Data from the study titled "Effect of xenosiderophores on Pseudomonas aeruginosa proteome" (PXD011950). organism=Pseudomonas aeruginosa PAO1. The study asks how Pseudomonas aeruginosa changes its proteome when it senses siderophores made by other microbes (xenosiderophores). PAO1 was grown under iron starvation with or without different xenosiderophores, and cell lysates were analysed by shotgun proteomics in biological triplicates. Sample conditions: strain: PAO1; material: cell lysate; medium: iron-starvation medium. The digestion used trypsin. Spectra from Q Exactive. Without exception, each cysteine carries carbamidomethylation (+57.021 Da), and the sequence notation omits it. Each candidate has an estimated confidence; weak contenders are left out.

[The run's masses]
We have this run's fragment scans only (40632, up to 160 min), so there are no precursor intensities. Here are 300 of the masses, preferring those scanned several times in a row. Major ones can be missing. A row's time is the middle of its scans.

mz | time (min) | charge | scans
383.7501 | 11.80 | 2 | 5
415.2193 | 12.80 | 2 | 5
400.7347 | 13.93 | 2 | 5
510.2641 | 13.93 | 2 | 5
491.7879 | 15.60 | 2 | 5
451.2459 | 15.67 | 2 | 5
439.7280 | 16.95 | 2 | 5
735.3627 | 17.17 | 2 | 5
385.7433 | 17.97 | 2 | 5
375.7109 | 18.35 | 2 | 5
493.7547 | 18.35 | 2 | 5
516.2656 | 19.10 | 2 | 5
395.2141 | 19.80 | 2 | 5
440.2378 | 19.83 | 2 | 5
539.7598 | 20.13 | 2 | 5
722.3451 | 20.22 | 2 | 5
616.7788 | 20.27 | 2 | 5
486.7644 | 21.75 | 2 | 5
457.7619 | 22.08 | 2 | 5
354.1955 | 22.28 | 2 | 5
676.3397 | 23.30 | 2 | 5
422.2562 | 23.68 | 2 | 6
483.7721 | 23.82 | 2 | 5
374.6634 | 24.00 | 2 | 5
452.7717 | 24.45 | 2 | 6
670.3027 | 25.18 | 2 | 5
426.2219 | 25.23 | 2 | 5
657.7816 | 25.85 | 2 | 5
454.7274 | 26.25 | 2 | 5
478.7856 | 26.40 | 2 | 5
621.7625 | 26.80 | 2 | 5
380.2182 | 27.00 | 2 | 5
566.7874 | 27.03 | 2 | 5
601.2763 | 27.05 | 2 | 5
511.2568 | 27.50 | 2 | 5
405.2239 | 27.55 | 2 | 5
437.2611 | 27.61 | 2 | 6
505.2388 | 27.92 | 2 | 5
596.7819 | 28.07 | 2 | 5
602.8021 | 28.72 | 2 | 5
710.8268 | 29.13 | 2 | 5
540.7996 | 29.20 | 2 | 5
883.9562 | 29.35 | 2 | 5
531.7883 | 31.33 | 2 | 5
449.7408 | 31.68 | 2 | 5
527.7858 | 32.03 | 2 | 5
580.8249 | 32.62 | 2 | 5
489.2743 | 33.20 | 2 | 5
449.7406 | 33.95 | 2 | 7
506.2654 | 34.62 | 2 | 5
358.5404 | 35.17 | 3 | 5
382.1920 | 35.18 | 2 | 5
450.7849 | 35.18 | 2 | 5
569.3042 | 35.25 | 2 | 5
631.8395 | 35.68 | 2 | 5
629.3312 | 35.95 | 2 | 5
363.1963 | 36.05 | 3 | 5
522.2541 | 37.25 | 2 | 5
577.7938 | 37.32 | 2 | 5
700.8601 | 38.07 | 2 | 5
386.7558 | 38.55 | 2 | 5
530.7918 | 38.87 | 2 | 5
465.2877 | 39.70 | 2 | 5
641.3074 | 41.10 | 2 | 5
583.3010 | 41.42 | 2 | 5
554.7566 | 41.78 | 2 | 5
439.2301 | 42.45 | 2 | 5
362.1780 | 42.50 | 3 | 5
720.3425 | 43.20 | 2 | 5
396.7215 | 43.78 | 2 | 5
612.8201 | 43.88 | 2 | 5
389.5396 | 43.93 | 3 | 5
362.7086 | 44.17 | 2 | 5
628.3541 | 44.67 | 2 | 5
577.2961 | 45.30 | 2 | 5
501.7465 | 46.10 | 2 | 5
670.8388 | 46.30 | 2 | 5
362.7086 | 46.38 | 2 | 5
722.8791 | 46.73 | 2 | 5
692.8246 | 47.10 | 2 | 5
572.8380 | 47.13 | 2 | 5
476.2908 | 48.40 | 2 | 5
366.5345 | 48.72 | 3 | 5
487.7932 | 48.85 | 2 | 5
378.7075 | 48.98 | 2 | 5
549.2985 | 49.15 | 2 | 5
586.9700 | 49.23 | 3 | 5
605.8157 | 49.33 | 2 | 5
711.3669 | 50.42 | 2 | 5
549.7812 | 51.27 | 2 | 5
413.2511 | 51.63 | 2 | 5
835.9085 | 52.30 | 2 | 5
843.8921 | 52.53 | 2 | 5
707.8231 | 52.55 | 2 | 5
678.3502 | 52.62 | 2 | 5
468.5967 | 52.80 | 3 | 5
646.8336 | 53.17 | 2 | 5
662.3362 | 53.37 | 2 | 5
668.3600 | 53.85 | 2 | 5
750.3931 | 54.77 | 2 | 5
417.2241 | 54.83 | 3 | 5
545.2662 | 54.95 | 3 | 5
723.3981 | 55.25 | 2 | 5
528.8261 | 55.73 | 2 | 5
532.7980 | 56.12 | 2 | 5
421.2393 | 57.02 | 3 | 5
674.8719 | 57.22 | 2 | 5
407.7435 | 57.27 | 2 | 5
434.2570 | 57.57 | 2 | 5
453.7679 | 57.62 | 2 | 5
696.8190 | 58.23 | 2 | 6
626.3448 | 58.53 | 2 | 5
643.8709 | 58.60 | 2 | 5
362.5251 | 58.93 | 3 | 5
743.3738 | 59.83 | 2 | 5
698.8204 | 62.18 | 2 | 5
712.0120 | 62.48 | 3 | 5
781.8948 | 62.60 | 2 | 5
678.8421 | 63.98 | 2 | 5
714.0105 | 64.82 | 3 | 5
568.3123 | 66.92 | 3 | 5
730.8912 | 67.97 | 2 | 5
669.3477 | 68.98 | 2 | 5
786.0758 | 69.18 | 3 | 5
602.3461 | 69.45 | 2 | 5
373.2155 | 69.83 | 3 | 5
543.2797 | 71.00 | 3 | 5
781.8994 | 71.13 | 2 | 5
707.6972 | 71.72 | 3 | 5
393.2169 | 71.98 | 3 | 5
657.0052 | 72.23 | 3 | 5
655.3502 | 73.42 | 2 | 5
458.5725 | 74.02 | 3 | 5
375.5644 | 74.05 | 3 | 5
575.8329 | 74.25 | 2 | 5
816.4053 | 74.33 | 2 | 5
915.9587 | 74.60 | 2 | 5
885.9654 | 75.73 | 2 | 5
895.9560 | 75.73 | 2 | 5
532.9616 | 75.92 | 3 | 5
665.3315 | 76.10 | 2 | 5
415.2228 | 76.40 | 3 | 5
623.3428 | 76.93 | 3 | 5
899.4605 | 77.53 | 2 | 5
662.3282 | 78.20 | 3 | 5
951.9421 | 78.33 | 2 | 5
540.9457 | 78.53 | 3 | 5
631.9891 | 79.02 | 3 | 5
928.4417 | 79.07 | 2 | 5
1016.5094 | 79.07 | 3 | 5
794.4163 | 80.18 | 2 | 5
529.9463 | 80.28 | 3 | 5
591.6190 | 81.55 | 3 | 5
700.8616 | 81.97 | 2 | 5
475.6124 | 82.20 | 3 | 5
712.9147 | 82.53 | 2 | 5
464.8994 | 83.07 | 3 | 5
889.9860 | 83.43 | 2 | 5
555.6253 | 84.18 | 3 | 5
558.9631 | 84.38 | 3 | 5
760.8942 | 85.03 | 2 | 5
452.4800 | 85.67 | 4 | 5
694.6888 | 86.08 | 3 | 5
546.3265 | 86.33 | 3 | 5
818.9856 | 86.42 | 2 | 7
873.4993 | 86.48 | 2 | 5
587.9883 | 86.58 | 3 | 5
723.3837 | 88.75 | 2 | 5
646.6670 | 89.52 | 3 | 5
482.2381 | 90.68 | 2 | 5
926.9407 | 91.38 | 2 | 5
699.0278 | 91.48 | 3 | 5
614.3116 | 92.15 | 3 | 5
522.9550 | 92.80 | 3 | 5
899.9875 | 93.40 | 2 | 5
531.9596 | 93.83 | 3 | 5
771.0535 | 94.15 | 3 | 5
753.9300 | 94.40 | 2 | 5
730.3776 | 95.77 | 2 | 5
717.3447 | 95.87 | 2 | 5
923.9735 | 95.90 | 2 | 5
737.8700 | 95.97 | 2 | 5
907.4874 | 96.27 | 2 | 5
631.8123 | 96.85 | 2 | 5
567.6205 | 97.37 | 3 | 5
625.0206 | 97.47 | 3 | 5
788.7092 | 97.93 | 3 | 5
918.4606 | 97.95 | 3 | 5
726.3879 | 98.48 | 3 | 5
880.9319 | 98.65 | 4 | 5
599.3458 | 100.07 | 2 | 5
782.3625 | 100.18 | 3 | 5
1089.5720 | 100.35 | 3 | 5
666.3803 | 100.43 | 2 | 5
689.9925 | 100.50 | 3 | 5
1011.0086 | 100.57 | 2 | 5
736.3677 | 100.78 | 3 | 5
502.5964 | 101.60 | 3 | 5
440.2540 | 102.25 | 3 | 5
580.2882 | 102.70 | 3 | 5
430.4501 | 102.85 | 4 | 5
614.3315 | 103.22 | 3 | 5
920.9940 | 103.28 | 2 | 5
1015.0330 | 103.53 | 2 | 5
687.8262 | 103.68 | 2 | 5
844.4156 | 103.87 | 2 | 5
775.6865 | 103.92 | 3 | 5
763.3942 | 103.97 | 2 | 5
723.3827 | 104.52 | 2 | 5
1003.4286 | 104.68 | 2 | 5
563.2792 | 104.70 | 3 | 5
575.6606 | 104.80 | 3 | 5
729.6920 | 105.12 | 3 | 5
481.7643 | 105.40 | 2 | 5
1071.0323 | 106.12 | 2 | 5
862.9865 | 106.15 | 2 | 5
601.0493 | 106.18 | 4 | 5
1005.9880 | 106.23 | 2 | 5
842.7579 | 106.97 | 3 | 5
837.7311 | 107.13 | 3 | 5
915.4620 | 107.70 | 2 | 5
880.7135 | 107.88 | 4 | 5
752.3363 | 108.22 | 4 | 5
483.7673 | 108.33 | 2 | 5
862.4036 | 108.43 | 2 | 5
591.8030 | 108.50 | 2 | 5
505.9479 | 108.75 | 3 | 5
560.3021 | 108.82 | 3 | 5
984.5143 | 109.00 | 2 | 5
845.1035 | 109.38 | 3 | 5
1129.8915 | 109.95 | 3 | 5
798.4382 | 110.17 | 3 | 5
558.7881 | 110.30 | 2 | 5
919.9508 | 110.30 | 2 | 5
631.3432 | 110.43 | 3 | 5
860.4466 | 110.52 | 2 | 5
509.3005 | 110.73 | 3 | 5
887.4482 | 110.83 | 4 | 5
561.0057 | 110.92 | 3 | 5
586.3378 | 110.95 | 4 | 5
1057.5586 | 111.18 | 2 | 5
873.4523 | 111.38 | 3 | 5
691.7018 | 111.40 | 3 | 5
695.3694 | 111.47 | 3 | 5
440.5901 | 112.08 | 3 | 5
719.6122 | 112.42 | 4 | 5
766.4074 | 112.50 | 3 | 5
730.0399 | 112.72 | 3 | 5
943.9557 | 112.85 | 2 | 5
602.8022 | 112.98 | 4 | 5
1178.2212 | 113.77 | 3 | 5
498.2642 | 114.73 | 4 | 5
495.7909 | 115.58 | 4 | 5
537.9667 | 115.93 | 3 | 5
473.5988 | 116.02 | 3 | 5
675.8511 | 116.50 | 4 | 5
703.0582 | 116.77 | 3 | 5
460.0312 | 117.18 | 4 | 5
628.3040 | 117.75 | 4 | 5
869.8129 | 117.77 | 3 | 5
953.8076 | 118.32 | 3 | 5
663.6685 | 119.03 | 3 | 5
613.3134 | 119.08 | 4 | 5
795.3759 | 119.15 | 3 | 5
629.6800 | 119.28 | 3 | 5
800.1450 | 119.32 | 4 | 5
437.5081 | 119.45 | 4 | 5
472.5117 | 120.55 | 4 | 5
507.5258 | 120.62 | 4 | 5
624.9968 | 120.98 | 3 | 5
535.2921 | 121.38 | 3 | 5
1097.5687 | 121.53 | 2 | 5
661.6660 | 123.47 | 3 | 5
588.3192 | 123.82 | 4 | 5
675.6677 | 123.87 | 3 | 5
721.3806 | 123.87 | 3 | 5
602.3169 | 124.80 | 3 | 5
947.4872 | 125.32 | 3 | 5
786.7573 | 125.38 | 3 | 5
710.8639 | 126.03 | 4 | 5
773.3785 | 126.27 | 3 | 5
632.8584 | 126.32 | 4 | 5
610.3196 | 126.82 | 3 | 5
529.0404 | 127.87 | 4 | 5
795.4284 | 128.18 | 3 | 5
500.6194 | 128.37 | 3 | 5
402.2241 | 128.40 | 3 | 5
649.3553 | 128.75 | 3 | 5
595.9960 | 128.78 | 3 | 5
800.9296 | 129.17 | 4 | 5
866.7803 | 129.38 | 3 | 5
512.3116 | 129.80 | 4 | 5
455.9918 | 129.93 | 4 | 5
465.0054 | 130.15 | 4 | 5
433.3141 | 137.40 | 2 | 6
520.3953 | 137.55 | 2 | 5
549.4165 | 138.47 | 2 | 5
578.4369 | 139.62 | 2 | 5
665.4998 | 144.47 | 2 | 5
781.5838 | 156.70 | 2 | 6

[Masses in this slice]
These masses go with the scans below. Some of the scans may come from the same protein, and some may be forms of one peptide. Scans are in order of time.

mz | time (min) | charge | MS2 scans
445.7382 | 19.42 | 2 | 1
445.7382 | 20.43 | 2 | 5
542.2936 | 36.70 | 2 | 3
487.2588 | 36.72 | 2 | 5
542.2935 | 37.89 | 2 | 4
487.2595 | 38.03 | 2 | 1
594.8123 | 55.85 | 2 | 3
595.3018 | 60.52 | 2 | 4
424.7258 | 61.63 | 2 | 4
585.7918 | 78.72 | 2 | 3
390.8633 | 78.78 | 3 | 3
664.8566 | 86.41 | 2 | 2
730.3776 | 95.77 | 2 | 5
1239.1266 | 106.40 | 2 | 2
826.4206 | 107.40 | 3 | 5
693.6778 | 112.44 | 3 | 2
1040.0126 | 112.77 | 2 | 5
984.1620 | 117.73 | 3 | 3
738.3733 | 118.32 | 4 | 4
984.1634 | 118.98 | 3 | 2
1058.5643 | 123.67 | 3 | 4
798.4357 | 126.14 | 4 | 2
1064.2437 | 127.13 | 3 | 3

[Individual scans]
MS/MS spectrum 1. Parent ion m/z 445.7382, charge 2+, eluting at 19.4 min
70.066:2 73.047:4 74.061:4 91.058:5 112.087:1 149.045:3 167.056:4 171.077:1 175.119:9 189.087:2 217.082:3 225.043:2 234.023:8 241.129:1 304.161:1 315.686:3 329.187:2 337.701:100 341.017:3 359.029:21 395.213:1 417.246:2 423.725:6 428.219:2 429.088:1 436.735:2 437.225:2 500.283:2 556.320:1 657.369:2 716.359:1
Ions assigned:
ion	m/z
y1	175.119
y2	304.161
y3	417.246
y5(2+)	337.701
y6(2+)	395.213
b2	217.082
b6	716.359
y4-NH3	556.320
y5-NH3	657.369
y5-NH3(2+)	329.187
a1	74.061
a2	189.087
p-H2O(2+)	436.735
p-NH3(2+)	437.225
internal-TRIE	500.283
immonium R-NH3	112.087
Top candidate: TDTRIER
Confidence: moderate, 80%

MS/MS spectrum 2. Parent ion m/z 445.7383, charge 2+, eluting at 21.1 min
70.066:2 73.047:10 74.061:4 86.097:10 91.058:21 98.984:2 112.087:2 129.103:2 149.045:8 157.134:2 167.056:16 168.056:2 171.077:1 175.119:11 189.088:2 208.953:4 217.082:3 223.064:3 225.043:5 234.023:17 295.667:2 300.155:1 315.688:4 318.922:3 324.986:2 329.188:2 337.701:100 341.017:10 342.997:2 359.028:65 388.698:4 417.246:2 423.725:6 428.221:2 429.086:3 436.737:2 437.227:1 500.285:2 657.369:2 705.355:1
Ions assigned: none made
Top candidate: unidentified

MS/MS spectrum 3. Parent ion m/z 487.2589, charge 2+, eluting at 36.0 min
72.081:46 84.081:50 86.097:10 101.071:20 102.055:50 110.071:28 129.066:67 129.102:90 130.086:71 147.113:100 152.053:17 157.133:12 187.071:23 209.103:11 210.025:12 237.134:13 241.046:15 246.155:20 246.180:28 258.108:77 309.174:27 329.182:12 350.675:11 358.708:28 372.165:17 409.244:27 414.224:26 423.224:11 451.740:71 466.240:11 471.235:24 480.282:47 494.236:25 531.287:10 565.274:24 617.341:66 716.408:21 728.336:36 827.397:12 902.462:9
Ions assigned:
ion	m/z
y1	147.113
y2	246.180
y3	409.244
y4	480.282
y5	617.341
y5(2+)	309.174
y6	716.408
y6(2+)	358.708
y7(2+)	423.224
y8(2+)	451.740
b2	129.066
b3	258.108
b5	494.236
b6	565.274
b7	728.336
b8	827.397
y1-H2O	129.102
y1-NH3	130.086
y7-H2O(2+)	414.224
a2	101.071
a5	466.240
internal-GE	187.071
internal-HA	209.103
internal-VH	237.134
internal-HAY	372.165
internal-VHAY	471.235
immonium V	72.081
immonium K-NH3	84.081
immonium E	102.055
immonium H	110.071
Top candidate: AGEVHAYVK
Confidence: very high, 99%

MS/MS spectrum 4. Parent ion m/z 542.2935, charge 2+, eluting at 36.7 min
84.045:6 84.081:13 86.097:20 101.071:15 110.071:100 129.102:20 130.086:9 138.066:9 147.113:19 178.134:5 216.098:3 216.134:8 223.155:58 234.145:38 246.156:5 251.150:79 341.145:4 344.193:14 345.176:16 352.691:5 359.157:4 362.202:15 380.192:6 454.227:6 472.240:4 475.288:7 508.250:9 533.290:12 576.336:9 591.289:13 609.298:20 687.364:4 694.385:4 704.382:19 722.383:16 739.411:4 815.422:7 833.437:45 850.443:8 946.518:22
Ions assigned:
ion	m/z
y1	147.113
y2	234.145
y3	362.202
y4	475.288
y5	576.336
y7	833.437
y8	946.518
b2	251.150
b3	380.192
b4	508.250
b5	609.298
b6	722.383
b7	850.443
y1-H2O	129.102
y1-NH3	130.086
y2-H2O	216.134
y3-H2O	344.193
y3-NH3	345.176
y6-NH3	687.364
y7-H2O	815.422
b5-H2O	591.289
b6-H2O(2+)	352.691
a2	223.155
a6	694.385
p-H2O(2+)	533.290
internal-QS	216.098
internal-EQT-H2O	341.145
internal-EQT	359.157
internal-LEQT	472.240
immonium E-H2O	84.045
immonium K-NH3	84.081
immonium L/I	86.097
immonium Q	101.071
immonium H	110.071
Top candidate: HLEQTIQSK
Confidence: very high, 99%

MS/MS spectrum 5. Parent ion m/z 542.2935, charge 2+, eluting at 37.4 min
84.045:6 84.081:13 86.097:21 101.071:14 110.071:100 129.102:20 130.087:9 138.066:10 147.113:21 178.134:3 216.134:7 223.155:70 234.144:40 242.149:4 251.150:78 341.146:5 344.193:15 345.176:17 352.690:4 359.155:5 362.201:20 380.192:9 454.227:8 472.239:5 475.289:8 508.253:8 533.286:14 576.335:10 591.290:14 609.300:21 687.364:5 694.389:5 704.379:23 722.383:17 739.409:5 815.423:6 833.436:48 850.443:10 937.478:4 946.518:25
Same precursor as scan 4. Recurring here: that scan's b7, y1, y2, y3, y4, y5, y7 and y8.
Ions assigned:
ion	m/z
y1	147.113
y2	234.144
y3	362.201
y4	475.289
y5	576.335
y7	833.436
y8	946.518
b2	251.150
b3	380.192
b4	508.253
b5	609.300
b6	722.383
b7	850.443
b8	937.478
y1-H2O	129.102
y1-NH3	130.087
y2-H2O	216.134
y3-H2O	344.193
y3-NH3	345.176
y6-NH3	687.364
y7-H2O	815.423
b5-H2O	591.290
b6-H2O	704.379
b6-H2O(2+)	352.690
a2	223.155
a6	694.389
p-H2O(2+)	533.286
internal-IQ	242.149
internal-EQT-H2O	341.146
internal-EQT	359.155
internal-LEQT	472.239
immonium E-H2O	84.045
immonium K-NH3	84.081
immonium L/I	86.097
immonium Q	101.071
immonium H	110.071
Top candidate: HLEQTIQSK
Confidence: very high, 99%

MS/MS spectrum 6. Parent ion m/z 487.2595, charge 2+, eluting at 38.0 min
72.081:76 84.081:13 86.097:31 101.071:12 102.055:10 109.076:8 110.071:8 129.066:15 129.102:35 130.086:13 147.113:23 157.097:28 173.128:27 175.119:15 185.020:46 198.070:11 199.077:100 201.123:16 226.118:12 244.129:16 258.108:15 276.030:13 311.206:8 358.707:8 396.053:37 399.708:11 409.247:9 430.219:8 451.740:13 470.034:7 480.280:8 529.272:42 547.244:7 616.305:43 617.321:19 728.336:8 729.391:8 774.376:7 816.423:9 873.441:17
Same precursor as scan 3, but 2 min later. Recurring here: that scan's b2, b3, b7, y1, y3, y4, y6(2+) and y8(2+).
Ions assigned:
ion	m/z
y1	147.113
y3	409.247
y4	480.280
y6(2+)	358.707
y8(2+)	451.740
b2	129.066
b3	258.108
b7	728.336
y1-H2O	129.102
y1-NH3	130.086
a2	101.071
immonium V	72.081
immonium K-NH3	84.081
immonium E	102.055
immonium H	110.071
Top candidate: AGEVHAYVK
Confidence: very high, 98%
Probable co-eluting peptide: VGSLSPQER (2+), giving b2 157.097, y1 175.119, b3 244.129, y4 529.272, y5 616.305, y6 729.391, y7 816.423, y8 873.441

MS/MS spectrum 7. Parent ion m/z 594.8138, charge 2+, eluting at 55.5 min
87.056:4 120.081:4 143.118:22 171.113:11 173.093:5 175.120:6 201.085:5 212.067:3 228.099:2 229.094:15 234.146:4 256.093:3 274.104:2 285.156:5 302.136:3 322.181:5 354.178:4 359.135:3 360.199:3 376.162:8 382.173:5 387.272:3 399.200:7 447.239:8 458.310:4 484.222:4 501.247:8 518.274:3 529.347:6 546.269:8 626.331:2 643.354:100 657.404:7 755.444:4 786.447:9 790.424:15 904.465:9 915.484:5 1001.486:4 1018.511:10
Ions assigned:
ion	m/z
y1	175.120
y3	360.199
y6	643.354
y6(2+)	322.181
y7	790.424
y8	904.465
y9	1018.511
b2	171.113
b3	285.156
b4	399.200
b5	546.269
y6-NH3	626.331
y9-NH3	1001.486
y9-NH3(2+)	501.247
b4-NH3	382.173
a2	143.118
a5	518.274
internal-NN	229.094
internal-NNF	376.162
immonium N	87.056
immonium F	120.081
Top candidate: AVNNFPVSGQR
Confidence: high, 90%

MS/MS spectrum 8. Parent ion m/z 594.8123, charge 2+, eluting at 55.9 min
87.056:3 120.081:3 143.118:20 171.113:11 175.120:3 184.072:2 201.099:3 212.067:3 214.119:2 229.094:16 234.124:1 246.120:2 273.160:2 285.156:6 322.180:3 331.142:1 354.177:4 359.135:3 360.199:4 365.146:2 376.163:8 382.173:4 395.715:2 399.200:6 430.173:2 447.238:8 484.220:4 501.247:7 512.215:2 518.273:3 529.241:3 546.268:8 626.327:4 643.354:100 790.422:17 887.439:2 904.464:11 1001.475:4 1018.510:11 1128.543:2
The same precursor as scan 7 and at about the same time. Recurring here: scan 7's b5, y1, y3, y6, y6(2+), y7, y8 and y9.
Ions assigned:
ion	m/z
y1	175.120
y3	360.199
y6	643.354
y6(2+)	322.180
y7	790.422
y7(2+)	395.715
y8	904.464
y9	1018.510
b2	171.113
b3	285.156
b4	399.200
b5	546.268
y6-NH3	626.327
y8-NH3	887.439
y9-NH3	1001.475
y9-NH3(2+)	501.247
b4-NH3	382.173
b5-NH3	529.241
a2	143.118
a5	518.273
internal-NN-CO	201.099
internal-VN	214.119
internal-NN	229.094
internal-NNF	376.163
immonium N	87.056
immonium F	120.081
Top candidate: AVNNFPVSGQR
Confidence: very high, 99%

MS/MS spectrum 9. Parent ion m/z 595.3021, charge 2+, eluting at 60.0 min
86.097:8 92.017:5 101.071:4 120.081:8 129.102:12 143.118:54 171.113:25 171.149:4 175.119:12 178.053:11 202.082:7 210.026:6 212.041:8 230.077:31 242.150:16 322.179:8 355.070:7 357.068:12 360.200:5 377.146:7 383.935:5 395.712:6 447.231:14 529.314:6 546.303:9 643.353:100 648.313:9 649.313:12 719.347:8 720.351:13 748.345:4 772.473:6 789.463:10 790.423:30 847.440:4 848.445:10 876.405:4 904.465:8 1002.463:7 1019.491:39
Compared with scan 7, this peptide measures about 0.98 Da heavier. Shared peaks include that scan's b2, y1, y3, y6, y6(2+), y7 and y8. Shifted by that mass: scan 7's y9 to 1019.491.
Ions assigned:
ion	m/z
y1	175.119
y3	360.200
y4	447.231
y5	546.303
y6	643.353
y6(2+)	322.179
y7	790.423
y7(2+)	395.712
y8	904.465
y9	1019.491
b2	171.113
y9-NH3	1002.463
a2	143.118
internal-N(+0.98)N-CO	202.082
internal-N(+0.98)N	230.077
internal-N(+0.98)NF	377.146
immonium Q	101.071
immonium F	120.081
Top candidate: AVN(+0.98)NFPVSGQR
Confidence: high, 95%

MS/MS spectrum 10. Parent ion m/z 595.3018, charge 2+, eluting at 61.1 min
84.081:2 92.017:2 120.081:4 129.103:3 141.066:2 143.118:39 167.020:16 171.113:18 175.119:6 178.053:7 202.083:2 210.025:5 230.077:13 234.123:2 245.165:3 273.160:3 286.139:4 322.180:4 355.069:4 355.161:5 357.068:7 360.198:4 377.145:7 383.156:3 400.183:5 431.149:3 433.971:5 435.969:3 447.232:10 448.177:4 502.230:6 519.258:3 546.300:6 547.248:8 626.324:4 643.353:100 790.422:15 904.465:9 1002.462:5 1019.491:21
The same precursor as scan 9. The peaks in common include scan 9's y3, y4, y5, y6, y6(2+), y7, y8 and y9.
Ions assigned:
ion	m/z
y1	175.119
y3	360.198
y4	447.232
y5	546.300
y6	643.353
y6(2+)	322.180
y7	790.422
y8	904.465
y9	1019.491
b2	171.113
b3	286.139
b4	400.183
b5	547.248
y6-NH3	626.324
y9-NH3	1002.462
b4-NH3	383.156
a2	143.118
a5	519.258
internal-N(+0.98)N-CO	202.083
internal-N(+0.98)N	230.077
internal-N(+0.98)NF	377.145
immonium F	120.081
Top candidate: AVN(+0.98)NFPVSGQR
Confidence: very high, 99%

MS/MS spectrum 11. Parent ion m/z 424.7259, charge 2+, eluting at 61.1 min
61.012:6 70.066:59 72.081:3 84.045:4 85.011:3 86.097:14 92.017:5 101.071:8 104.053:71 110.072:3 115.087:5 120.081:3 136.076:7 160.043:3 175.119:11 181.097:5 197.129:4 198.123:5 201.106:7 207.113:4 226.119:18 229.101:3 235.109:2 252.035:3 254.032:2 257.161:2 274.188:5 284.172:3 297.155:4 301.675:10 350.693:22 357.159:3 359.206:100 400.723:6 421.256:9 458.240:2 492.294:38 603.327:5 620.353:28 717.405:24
Ions assigned:
ion	m/z
y1	175.119
y2	274.188
y3	421.256
y4	492.294
y5	620.353
y6	717.405
y6(2+)	359.206
b2	229.101
b3	357.159
y2-NH3	257.161
y5-NH3	603.327
y6-NH3(2+)	350.693
a2	201.106
internal-PQ-CO	198.123
internal-PQ	226.119
internal-PQA	297.155
immonium P	70.066
immonium V	72.081
immonium Q-NH3	84.045
immonium Q	101.071
immonium M	104.053
immonium F	120.081
Top candidate: MPQAFVR
Confidence: very high, 99%

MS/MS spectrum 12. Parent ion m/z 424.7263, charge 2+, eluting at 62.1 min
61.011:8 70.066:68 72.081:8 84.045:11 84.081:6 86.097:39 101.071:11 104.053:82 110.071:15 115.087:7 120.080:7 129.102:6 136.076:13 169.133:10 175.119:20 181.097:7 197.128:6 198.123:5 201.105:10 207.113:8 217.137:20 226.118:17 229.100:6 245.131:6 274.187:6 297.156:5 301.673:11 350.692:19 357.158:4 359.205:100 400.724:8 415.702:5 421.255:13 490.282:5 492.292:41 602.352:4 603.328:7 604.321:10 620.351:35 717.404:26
The same precursor as scan 11. Recurring here: scan 11's b3, y1, y2, y3, y4, y5, y6 and y6(2+).
Ions assigned:
ion	m/z
y1	175.119
y2	274.187
y3	421.255
y4	492.292
y5	620.351
y6	717.404
y6(2+)	359.205
b2	229.100
b3	357.158
y5-NH3	603.328
y6-NH3(2+)	350.692
a2	201.105
internal-PQ-CO	198.123
internal-PQ	226.118
internal-PQA	297.156
immonium P	70.066
immonium V	72.081
immonium Q-NH3	84.045
immonium Q	101.071
immonium M	104.053
immonium F	120.080
Top candidate: MPQAFVR
Confidence: very high, 99%

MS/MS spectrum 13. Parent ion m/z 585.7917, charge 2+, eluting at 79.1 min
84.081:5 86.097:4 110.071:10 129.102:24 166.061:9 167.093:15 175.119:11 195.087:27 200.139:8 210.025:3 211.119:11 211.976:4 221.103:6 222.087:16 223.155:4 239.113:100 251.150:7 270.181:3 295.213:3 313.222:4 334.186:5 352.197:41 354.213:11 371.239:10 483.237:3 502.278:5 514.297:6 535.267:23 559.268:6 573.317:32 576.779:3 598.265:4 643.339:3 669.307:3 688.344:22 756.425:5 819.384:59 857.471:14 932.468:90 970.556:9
Ions assigned:
ion	m/z
y1	175.119
y3	371.239
y4	502.278
y5	573.317
y6	688.344
y7	819.384
y8	932.468
y9(2+)	535.267
b2	239.113
b3	352.197
b4	483.237
b5	598.265
b6	669.307
y3-NH3	354.213
b2-H2O	221.103
b3-H2O	334.186
a2	211.119
internal-HL-CO	223.155
internal-HL	251.150
immonium L/I	86.097
immonium H	110.071
Top candidate: THLMDAMPVR
Confidence: very high, 99%

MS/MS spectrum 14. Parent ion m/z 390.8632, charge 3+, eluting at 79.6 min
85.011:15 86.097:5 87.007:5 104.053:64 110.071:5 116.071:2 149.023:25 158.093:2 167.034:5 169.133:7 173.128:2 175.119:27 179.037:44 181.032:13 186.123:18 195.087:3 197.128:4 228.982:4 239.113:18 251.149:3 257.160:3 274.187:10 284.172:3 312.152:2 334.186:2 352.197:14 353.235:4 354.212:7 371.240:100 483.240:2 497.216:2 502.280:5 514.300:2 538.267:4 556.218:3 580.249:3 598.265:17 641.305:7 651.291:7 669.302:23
The same neutral mass as scan 13, at another charge. The peaks in common include scan 13's b2, b3, b4, b5, b6, y1, y3 and y4.
Ions assigned:
ion	m/z
y1	175.119
y2	274.187
y3	371.240
y3(2+)	186.123
y4	502.280
b2	239.113
b3	352.197
b4	483.240
b5	598.265
b6	669.302
y1-NH3	158.093
y2-NH3	257.160
y3-NH3	354.212
b3-H2O	334.186
b5-H2O	580.249
b6-H2O	651.291
a6	641.305
internal-PV-CO	169.133
internal-PV	197.128
internal-HL	251.149
internal-HLMD	497.216
immonium L/I	86.097
immonium M	104.053
immonium H	110.071
Top candidate: THLMDAMPVR
Confidence: very high, 99%

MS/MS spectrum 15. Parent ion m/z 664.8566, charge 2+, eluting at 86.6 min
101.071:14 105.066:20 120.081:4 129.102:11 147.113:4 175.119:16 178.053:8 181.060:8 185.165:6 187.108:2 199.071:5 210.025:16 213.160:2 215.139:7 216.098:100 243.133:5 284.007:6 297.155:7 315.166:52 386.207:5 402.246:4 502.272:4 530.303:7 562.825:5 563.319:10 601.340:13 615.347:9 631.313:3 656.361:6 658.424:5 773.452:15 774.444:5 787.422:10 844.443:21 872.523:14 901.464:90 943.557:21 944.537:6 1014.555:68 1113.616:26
Ions assigned:
ion	m/z
y1	175.119
y3	402.246
y4	530.303
y5	601.340
y6	787.422
y7	844.443
y8	901.464
y9	1014.555
y10	1113.616
b2	216.098
b3	315.166
b2-NH3	199.071
b3-H2O	297.155
internal-VL-CO	185.165
internal-VL	213.160
immonium Q	101.071
Top candidate: SQVLGGWAQQVR
Confidence: very high, 99%

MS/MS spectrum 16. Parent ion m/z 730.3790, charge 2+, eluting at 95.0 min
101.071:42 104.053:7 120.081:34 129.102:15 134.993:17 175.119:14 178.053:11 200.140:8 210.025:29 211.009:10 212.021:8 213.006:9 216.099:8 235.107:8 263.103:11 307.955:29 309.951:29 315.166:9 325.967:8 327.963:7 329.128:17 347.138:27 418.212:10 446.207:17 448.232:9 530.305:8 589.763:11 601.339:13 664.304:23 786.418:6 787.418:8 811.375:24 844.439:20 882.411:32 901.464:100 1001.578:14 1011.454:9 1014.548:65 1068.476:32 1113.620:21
Relative to scan 15, the neutral mass is about 131.04 Da heavier. Shared peaks include that scan's y1, y4, y5, y6, y7, y8, y9 and y10. Moved by the same mass: that scan's b2 to 347.138 (b3 here), b3 to 446.207 (b4 here).
Ions assigned:
ion	m/z
y1	175.119
y4	530.305
y5	601.339
y6	787.418
y7	844.439
y8	901.464
y9	1014.548
y10	1113.620
b3	347.138
b4	446.207
b3-H2O	329.128
a4	418.212
internal-SQ	216.099
internal-SQV	315.166
immonium Q	101.071
immonium M	104.053
Top candidate: MSQVLGGWAQQVR
Confidence: very high, 99%
Probable co-eluting peptide: FDQGEAFSESWR (2+), giving b2 263.103, y3 448.232, y5 664.304, y6 811.375, y7 882.411, y8 1011.454, y9 1068.476

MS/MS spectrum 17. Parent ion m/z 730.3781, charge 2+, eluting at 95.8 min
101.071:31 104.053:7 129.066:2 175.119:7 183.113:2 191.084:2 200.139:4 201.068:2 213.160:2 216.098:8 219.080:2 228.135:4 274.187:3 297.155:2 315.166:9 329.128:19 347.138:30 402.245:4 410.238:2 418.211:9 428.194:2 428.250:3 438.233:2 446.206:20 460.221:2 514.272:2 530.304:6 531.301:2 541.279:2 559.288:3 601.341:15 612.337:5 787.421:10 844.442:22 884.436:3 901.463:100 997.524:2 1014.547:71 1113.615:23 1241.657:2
Same precursor as scan 16. Recurring here: that scan's y1, y4, y5, y6, y7, y8, y9 and y10.
Ions assigned:
ion	m/z
y1	175.119
y2	274.187
y3	402.245
y4	530.304
y5	601.341
y6	787.421
y7	844.442
y8	901.463
y9	1014.547
y10	1113.615
b2	219.080
b3	347.138
b4	446.206
b5	559.288
y8-NH3	884.436
y9-NH3	997.524
b2-H2O	201.068
b3-H2O	329.128
b4-H2O	428.194
b5-H2O	541.279
a2	191.084
a4	418.211
internal-QV-CO	200.139
internal-VL	213.160
internal-SQ	216.098
internal-QV	228.135
internal-SQV-H2O	297.155
internal-SQV	315.166
internal-SQVL	428.250
immonium Q	101.071
immonium M	104.053
Top candidate: MSQVLGGWAQQVR
Confidence: very high, 99%

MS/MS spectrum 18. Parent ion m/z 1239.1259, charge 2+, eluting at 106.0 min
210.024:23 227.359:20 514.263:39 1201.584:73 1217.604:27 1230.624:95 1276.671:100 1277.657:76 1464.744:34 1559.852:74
Ions assigned:
ion	m/z
y12	1276.671
y15	1559.852
b4	514.263
b11	1201.584
p-NH3(2+)	1230.624
Top candidate: IERDSMGELAVPATALYGAQTQR
Confidence: low, 60%

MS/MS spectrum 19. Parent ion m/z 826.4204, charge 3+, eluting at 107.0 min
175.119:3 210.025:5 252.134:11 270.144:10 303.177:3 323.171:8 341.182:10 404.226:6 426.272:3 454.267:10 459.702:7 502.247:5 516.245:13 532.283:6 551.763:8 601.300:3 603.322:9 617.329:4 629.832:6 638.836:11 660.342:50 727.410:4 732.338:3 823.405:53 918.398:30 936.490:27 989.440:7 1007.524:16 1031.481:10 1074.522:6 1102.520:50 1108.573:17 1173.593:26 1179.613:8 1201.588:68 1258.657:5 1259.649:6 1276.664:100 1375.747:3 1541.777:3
Ions assigned:
ion	m/z
y1	175.119
y2	303.177
y3	404.226
y4	532.283
y5	603.322
y6	660.342
y7	823.405
y8	936.490
y9	1007.524
y10	1108.573
y11	1179.613
y12	1276.664
y12(2+)	638.836
b6	732.338
b8	918.398
b8(2+)	459.702
b9	1031.481
b9(2+)	516.245
b10	1102.520
b10(2+)	551.763
b11	1201.588
y12-H2O	1258.657
y12-NH3	1259.649
y12-H2O(2+)	629.832
a10	1074.522
a11	1173.593
internal-PAT-H2O	252.134
internal-PAT	270.144
internal-PATA	341.182
internal-PATAL	454.267
internal-PATALY	617.329
Top candidate: IERDSMGELAVPATALYGAQTQR
Confidence: very high, 99%

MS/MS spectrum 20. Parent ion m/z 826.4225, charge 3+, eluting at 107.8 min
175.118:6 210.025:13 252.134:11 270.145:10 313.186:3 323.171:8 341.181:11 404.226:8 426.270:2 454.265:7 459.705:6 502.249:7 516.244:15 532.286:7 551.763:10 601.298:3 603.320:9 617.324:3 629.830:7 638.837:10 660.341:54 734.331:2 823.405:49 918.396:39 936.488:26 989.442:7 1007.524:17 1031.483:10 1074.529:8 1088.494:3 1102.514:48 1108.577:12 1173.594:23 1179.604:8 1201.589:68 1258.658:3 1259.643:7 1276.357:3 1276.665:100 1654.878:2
Same precursor as scan 19. Recurring here: that scan's y6, y7, y8, y9, y10, y11, y12 and y12(2+).
Ions assigned:
ion	m/z
y1	175.118
y3	404.226
y4	532.286
y5	603.320
y6	660.341
y7	823.405
y8	936.488
y9	1007.524
y10	1108.577
y11	1179.604
y12	1276.665
y12(2+)	638.837
b5	601.298
b8	918.396
b8(2+)	459.705
b9	1031.483
b9(2+)	516.244
b10	1102.514
b10(2+)	551.763
b11	1201.589
y12-H2O	1258.658
y12-NH3	1259.643
y12-H2O(2+)	629.830
y22-H2O(2+)	1173.594
a10	1074.529
internal-PAT-H2O	252.134
internal-PAT	270.145
internal-PATA	341.181
internal-PATAL	454.265
Top candidate: IERDSMGELAVPATALYGAQTQR
Confidence: very high, 99%

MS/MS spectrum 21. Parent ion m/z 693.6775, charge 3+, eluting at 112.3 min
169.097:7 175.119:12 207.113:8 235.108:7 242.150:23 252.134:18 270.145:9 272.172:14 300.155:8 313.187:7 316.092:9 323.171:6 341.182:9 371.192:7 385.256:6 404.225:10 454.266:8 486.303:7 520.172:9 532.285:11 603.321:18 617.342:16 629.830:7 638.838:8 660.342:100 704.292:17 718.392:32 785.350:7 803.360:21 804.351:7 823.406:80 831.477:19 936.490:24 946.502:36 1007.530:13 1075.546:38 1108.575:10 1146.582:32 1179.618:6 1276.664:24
Against scan 19, this peptide measures about 398.23 Da lighter. Shared peaks include scan 19's y6, y7, y8, y9, y10, y11, y12 and y12(2+). Shifted by that mass: scan 19's b8 to 520.172 (b5 here), b10 to 704.292 (b7 here), b11 to 803.360 (b8 here).
Ions assigned:
ion	m/z
y1	175.119
y3	404.225
y4	532.285
y5	603.321
y6	660.342
y7	823.406
y8	936.490
y9	1007.530
y10	1108.575
y11	1179.618
y12	1276.664
y12(2+)	638.838
b5	520.172
b7	704.292
b8	803.360
y12-H2O(2+)	629.830
b3-H2O	316.092
b8-H2O	785.350
internal-PA	169.097
internal-PAT-H2O	252.134
internal-PAT	270.145
internal-GEL	300.155
internal-PATA	341.182
internal-GELA	371.192
internal-PATAL	454.266
Top candidate: DSMGELAVPATALYGAQTQR
Confidence: very high, 99%

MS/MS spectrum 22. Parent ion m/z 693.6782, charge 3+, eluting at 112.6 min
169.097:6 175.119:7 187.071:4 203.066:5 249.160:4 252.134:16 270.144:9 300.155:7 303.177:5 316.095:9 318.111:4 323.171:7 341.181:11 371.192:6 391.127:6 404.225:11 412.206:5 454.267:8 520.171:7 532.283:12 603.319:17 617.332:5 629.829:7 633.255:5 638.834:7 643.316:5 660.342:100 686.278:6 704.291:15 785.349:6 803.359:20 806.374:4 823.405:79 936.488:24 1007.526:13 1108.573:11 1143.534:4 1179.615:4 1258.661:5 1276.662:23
The same precursor as scan 21 and at about the same time. Recurring here: scan 21's y6, y7, y8, y9, y10, y11, y12 and y12(2+).
Ions assigned:
ion	m/z
y1	175.119
y2	303.177
y3	404.225
y4	532.283
y5	603.319
y6	660.342
y7	823.405
y7(2+)	412.206
y8	936.488
y9	1007.526
y10	1108.573
y11	1179.615
y12	1276.662
y12(2+)	638.834
b2	203.066
b4	391.127
b5	520.171
b6	633.255
b7	704.291
b8	803.359
b12	1143.534
y6-NH3	643.316
y7-NH3	806.374
y12-H2O	1258.661
y12-H2O(2+)	629.829
b3-H2O	316.095
b7-H2O	686.278
b8-H2O	785.349
internal-PA	169.097
internal-GE	187.071
internal-PAT-H2O	252.134
internal-PAT	270.144
internal-GEL	300.155
internal-MGE	318.111
internal-PATA	341.181
internal-GELA	371.192
internal-PATAL	454.267
internal-PATALY	617.332
Top candidate: DSMGELAVPATALYGAQTQR
Confidence: very high, 99%

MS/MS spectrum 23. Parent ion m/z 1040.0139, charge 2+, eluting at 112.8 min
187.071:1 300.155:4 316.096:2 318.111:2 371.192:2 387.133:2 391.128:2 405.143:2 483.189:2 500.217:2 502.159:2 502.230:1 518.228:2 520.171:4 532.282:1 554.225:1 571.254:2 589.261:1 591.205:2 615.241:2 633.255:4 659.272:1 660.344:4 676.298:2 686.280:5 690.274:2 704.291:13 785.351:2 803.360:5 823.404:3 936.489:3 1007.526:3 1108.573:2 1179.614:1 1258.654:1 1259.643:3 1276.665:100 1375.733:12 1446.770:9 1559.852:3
The same neutral mass as scan 22, in a different charge state and at about the same time. Shared peaks include that scan's y4, y6, y7, y8, y9, y10, y11 and y12.
Ions assigned:
ion	m/z
y4	532.282
y6	660.344
y7	823.404
y8	936.489
y9	1007.526
y10	1108.573
y11	1179.614
y12	1276.665
y13	1375.733
y14	1446.770
y15	1559.852
b4	391.128
b5	520.171
b6	633.255
b7	704.291
b8	803.360
y12-H2O	1258.654
y12-NH3	1259.643
b3-H2O	316.096
b5-H2O	502.159
b6-H2O	615.241
b7-H2O	686.280
b8-H2O	785.351
a7	676.298
internal-GE	187.071
internal-GEL	300.155
internal-MGE	318.111
internal-GELA	371.192
internal-SMGE	405.143
Top candidate: DSMGELAVPATALYGAQTQR
Confidence: very high, 99%

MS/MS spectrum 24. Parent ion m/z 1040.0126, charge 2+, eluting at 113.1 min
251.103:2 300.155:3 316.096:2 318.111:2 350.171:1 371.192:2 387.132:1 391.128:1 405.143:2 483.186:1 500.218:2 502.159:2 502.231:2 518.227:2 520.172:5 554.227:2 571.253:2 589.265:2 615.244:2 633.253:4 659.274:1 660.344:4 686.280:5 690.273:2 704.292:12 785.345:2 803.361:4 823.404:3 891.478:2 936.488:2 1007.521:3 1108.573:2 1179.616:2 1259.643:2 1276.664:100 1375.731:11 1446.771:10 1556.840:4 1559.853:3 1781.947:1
The same neutral mass as scan 21, at another charge. The peaks in common include that scan's b8, y6, y7, y8, y9, y10, y11 and y12.
Ions assigned:
ion	m/z
y6	660.344
y7	823.404
y8	936.488
y9	1007.521
y10	1108.573
y11	1179.616
y12	1276.664
y13	1375.731
y14	1446.771
y15	1559.853
b4	391.128
b5	520.172
b6	633.253
b7	704.292
b8	803.361
y12-NH3	1259.643
b3-H2O	316.096
b5-H2O	502.159
b6-H2O	615.244
b7-H2O	686.280
b8-H2O	785.345
internal-GEL	300.155
internal-MGE	318.111
internal-GELA	371.192
internal-SMGE	405.143
Top candidate: DSMGELAVPATALYGAQTQR
Confidence: very high, 99%

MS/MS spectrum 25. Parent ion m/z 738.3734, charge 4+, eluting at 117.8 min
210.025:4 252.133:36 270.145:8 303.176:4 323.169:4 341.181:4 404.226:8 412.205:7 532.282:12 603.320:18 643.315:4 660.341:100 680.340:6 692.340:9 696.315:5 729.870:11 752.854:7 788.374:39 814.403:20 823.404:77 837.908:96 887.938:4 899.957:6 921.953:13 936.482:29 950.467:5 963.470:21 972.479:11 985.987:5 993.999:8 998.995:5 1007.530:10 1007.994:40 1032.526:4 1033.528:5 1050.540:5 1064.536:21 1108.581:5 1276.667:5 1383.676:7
Against scan 20, this peptide measures about 473.22 Da heavier. Shared peaks include that scan's y4, y5, y6, y7, y8, y9, y10 and y12. Shifted by that mass, divided by the ion's charge: that scan's b8(2+) to 696.315 (b12(2+) here), b9(2+) to 752.854 (b13(2+) here), b10(2+) to 788.374 (b14(2+) here).
Ions assigned:
ion	m/z
y2	303.176
y3	404.226
y4	532.282
y5	603.320
y6	660.341
y7	823.404
y7(2+)	412.205
y8	936.482
y9	1007.530
y10	1108.581
y12	1276.667
y26(3+)	950.467
b12(2+)	696.315
b13(2+)	752.854
b14(2+)	788.374
b15(2+)	837.908
b17(2+)	921.953
b18(2+)	972.479
b19(2+)	1007.994
b20(2+)	1064.536
y6-NH3	643.315
b18-H2O(2+)	963.470
b19-H2O(2+)	998.995
internal-PAT-H2O	252.133
internal-PAT	270.145
internal-PATA	341.181
Top candidate: TDTRIERDSMGELAVPATALYGAQTQR
Confidence: very high, 99%

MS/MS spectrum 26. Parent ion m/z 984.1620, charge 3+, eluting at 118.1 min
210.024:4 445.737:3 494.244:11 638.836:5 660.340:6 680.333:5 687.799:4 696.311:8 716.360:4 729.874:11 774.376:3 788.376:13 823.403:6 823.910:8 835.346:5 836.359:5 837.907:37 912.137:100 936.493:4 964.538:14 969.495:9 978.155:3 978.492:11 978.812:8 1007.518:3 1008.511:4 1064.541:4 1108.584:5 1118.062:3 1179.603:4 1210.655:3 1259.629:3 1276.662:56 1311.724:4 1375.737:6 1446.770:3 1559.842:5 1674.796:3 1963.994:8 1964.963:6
Same neutral mass as scan 25, at another charge and at about the same time. The peaks in common include scan 25's b15(2+), b20(2+), y6, y7, y8, y9, y10 and y12.
Ions assigned:
ion	m/z
y6	660.340
y7	823.403
y8	936.493
y9	1007.518
y10	1108.584
y11	1179.603
y12	1276.662
y12(2+)	638.836
y13	1375.737
y14	1446.770
y15	1559.842
y19	1963.994
y21(2+)	1118.062
y25(3+)	912.137
b6	716.360
b8(2+)	494.244
b12(2+)	696.311
b14(2+)	788.376
b15	1674.796
b15(2+)	837.907
b20(2+)	1064.541
y12-NH3	1259.629
b12-NH3(2+)	687.799
p-H2O(3+)	978.155
p-NH3(3+)	978.492
Top candidate: TDTRIERDSMGELAVPATALYGAQTQR
Confidence: high, 90%

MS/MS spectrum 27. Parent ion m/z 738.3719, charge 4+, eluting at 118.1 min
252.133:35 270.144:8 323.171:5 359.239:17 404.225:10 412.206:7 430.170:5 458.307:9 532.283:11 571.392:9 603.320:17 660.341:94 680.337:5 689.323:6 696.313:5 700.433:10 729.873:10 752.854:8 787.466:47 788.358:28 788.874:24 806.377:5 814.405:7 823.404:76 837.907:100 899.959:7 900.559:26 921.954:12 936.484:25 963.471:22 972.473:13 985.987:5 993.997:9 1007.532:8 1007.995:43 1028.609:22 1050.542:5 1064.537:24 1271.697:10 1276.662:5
Same neutral mass as scan 26, in a different charge state and at about the same time. The peaks in common include that scan's b12(2+), b15(2+), b20(2+), y6, y7, y8, y9 and y12.
Ions assigned:
ion	m/z
y3	404.225
y4	532.283
y5	603.320
y6	660.341
y7	823.404
y7(2+)	412.206
y8	936.484
y9	1007.532
y12	1276.662
b12(2+)	696.313
b13(2+)	752.854
b15(2+)	837.907
b17(2+)	921.954
b18(2+)	972.473
b19(2+)	1007.995
b20(2+)	1064.537
y7-NH3	806.377
b18-H2O(2+)	963.471
internal-PAT-H2O	252.133
internal-PAT	270.144
Top candidate: TDTRIERDSMGELAVPATALYGAQTQR
Confidence: high, 90%

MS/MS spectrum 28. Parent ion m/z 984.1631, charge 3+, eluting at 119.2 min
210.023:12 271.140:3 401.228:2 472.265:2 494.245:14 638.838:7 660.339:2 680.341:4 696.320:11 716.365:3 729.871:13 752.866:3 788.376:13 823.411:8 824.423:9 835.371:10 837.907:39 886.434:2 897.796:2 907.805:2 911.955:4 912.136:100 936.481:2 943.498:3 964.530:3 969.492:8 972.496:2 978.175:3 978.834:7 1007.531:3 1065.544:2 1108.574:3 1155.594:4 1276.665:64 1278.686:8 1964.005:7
The same neutral mass as scan 25, in a different charge state. Shared peaks include that scan's b15(2+), b18(2+), y6, y7, y8, y9, y10 and y12.
Ions assigned:
ion	m/z
y6	660.339
y7	823.411
y8	936.481
y9	1007.531
y10	1108.574
y12	1276.665
y12(2+)	638.838
y19	1964.005
y25(3+)	912.136
b6	716.365
b8(2+)	494.245
b12(2+)	696.320
b13(2+)	752.866
b14(2+)	788.376
b15(2+)	837.907
b16(2+)	886.434
b18(2+)	972.496
b8-H2O	969.492
p-H2O(3+)	978.175
Top candidate: TDTRIERDSMGELAVPATALYGAQTQR
Confidence: high, 90%

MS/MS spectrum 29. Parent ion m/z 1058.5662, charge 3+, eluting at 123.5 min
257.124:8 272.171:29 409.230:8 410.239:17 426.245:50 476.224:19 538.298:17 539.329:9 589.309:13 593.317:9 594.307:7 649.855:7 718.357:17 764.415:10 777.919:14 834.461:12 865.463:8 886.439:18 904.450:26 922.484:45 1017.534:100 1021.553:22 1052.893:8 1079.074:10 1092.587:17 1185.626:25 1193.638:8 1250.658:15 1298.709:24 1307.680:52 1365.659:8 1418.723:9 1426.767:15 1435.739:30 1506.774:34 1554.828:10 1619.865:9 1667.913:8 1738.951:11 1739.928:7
Ions assigned:
ion	m/z
y2	272.171
y3	409.230
y5	594.307
y7	764.415
y8	865.463
y9	922.484
y10	1021.553
y11	1092.587
y12	1193.638
y13	1250.658
y14	1307.680
y15	1435.739
y16	1506.774
y17	1619.865
y22(2+)	1079.074
b5	476.224
b6	589.309
b7	718.357
b9	904.450
b10	1017.534
b12	1185.626
b12(2+)	593.317
b13	1298.709
b13(2+)	649.855
b14	1426.767
b15	1554.828
b15(2+)	777.919
b16	1667.913
b16(2+)	834.461
b17	1738.951
y15-NH3	1418.723
b9-H2O	886.439
p-NH3(3+)	1052.893
internal-QQ	257.124
internal-PALQ	410.239
internal-PALQQ	538.298
Top candidate: (-17.03)-QAGVHIESVLPALQQLAQGGTAVGTGINAHPR
Confidence: very high, 99%

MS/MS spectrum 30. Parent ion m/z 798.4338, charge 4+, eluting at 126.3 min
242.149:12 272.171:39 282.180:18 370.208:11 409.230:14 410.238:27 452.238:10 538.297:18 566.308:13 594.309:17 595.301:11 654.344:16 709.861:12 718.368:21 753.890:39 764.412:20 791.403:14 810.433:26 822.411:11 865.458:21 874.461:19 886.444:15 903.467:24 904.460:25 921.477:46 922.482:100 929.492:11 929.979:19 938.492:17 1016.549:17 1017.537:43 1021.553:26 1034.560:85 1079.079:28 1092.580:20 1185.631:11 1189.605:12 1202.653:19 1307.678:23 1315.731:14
Compared with scan 29, the neutral mass is about 17.03 Da heavier. Recurring here: that scan's y5, y7, y8, y9, y10, y11, y14 and y22(2+). Shifted by that mass: scan 29's b9 to 921.477, b10 to 1034.560, b12 to 1202.653, b13 to 1315.731.
Ions assigned:
ion	m/z
y2	272.171
y3	409.230
y5	594.309
y7	764.412
y8	865.458
y9	922.482
y10	1021.553
y11	1092.580
y14	1307.678
y14(2+)	654.344
y15(2+)	718.368
y16(2+)	753.890
y17(2+)	810.433
y18(2+)	874.461
y19(2+)	938.492
y22(2+)	1079.079
b8	822.411
b9	921.477
b10	1034.560
b11(2+)	566.308
b12	1202.653
b13	1315.731
y15-NH3(2+)	709.861
y19-H2O(2+)	929.492
y19-NH3(2+)	929.979
b9-H2O	903.467
b9-H2O(2+)	452.238
b10-H2O	1016.549
b10-NH3	1017.537
b12-NH3	1185.631
internal-LQ	242.149
internal-LPA	282.180
internal-LQQ	370.208
internal-PALQ	410.238
internal-PALQQ	538.297
Top candidate: QAGVHIESVLPALQQLAQGGTAVGTGINAHPR
Confidence: very high, 99%

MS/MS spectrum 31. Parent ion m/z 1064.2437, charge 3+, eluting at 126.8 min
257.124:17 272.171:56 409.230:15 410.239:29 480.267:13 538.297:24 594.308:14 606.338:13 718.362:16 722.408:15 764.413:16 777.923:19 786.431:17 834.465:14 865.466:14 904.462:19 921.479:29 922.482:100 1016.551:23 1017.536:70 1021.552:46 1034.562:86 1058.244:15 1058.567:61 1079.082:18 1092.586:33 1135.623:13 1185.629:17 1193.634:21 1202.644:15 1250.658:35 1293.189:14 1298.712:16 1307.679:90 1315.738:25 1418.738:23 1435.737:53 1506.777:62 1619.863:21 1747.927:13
Same neutral mass as scan 30, at another charge and at about the same time. Recurring here: scan 30's y7, y8, y9, y10, y11, y14, y15(2+) and y22(2+).
Ions assigned:
ion	m/z
y2	272.171
y3	409.230
y4	480.267
y5	594.308
y7	764.413
y8	865.466
y9	922.482
y10	1021.552
y11	1092.586
y12	1193.634
y13	1250.658
y14	1307.679
y15	1435.737
y15(2+)	718.362
y16	1506.777
y17	1619.863
y18	1747.927
y22(2+)	1079.082
y23(2+)	1135.623
y26(2+)	1293.189
b3	257.124
b6	606.338
b9	921.479
b10	1034.562
b12	1202.644
b13	1315.738
b14(2+)	722.408
b15(2+)	786.431
b9-NH3	904.462
b10-H2O	1016.551
b10-NH3	1017.536
b12-NH3	1185.629
b13-NH3	1298.712
b15-NH3(2+)	777.923
b16-NH3(2+)	834.465
p-H2O(3+)	1058.244
p-NH3(3+)	1058.567
internal-PALQ	410.239
internal-PALQQ	538.297
Top candidate: QAGVHIESVLPALQQLAQGGTAVGTGINAHPR
Confidence: very high, 99%

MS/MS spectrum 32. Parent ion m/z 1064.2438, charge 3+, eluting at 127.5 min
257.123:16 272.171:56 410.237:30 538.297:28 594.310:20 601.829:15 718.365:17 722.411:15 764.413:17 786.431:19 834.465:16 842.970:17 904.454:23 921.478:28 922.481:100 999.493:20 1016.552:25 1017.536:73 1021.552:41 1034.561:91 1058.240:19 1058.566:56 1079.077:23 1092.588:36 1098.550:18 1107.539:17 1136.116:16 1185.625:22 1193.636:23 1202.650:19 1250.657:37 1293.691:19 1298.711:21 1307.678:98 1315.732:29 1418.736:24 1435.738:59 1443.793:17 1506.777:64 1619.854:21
Same precursor as scan 31. Shared peaks include that scan's y11, y12, y13, y14, y15, y16, y17 and y22(2+).
Ions assigned:
ion	m/z
y2	272.171
y5	594.310
y7	764.413
y9	922.481
y10	1021.552
y11	1092.588
y12	1193.636
y13	1250.657
y14	1307.678
y15	1435.738
y16	1506.777
y17	1619.854
y22(2+)	1079.077
b3	257.123
b9	921.478
b10	1034.561
b12	1202.650
b12(2+)	601.829
b13	1315.732
b14	1443.793
b15(2+)	786.431
b16(2+)	842.970
b9-NH3	904.454
b10-H2O	1016.552
b10-NH3	1017.536
b12-NH3	1185.625
b13-NH3	1298.711
b16-NH3(2+)	834.465
p-H2O(3+)	1058.240
p-NH3(3+)	1058.566
internal-PALQ	410.237
internal-PALQQ	538.297
Top candidate: QAGVHIESVLPALQQLAQGGTAVGTGINAHPR
Confidence: very high, 99%

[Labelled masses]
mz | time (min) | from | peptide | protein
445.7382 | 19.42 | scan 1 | TDTRIER (uncertain) | fumC2, if the peptide is right
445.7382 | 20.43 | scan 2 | unknown | -
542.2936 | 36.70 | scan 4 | HLEQTIQSK | fumC2
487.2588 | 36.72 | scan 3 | AGEVHAYVK | fumC2
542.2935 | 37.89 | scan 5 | HLEQTIQSK | fumC2
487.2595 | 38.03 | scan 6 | AGEVHAYVK | fumC2
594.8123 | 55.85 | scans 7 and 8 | AVNNFPVSGQR | fumC2
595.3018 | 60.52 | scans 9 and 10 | AVN(+0.98)NFPVSGQR | fumC2
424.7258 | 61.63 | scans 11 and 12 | MPQAFVR | fumC2
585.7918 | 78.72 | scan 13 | THLMDAMPVR | fumC2
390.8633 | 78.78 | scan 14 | THLMDAMPVR | fumC2
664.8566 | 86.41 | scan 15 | SQVLGGWAQQVR | fumC2
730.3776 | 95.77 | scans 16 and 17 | MSQVLGGWAQQVR | fumC2
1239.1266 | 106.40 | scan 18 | IERDSMGELAVPATALYGAQTQR (uncertain) | fumC2, if the peptide is right
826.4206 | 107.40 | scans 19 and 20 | IERDSMGELAVPATALYGAQTQR | fumC2
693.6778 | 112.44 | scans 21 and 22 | DSMGELAVPATALYGAQTQR | fumC2
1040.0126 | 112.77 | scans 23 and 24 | DSMGELAVPATALYGAQTQR | fumC2
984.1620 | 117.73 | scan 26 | TDTRIERDSMGELAVPATALYGAQTQR | fumC2
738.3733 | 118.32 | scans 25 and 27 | TDTRIERDSMGELAVPATALYGAQTQR | fumC2
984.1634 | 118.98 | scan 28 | TDTRIERDSMGELAVPATALYGAQTQR | fumC2
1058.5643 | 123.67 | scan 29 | (-17.03)-QAGVHIESVLPALQQLAQGGTAVGTGINAHPR | fumC2
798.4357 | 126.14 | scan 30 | QAGVHIESVLPALQQLAQGGTAVGTGINAHPR | fumC2
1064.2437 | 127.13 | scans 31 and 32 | QAGVHIESVLPALQQLAQGGTAVGTGINAHPR | fumC2

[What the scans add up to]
- Scans 3, 4, 5, 6, 7, 8, 9, 10, 11, 12, 13, 14, 15, 16, 17, 19, 20, 21, 22, 23, 24, 25, 26, 27, 28, 29, 30, 31 and 32: 11 peptides of Fumarate hydratase class II 2 (fumC2, Q51404). These scans cover residues 2-46, 160-177 and 181-235 of its 458 residues. Scans 1 and 18 may belong here too.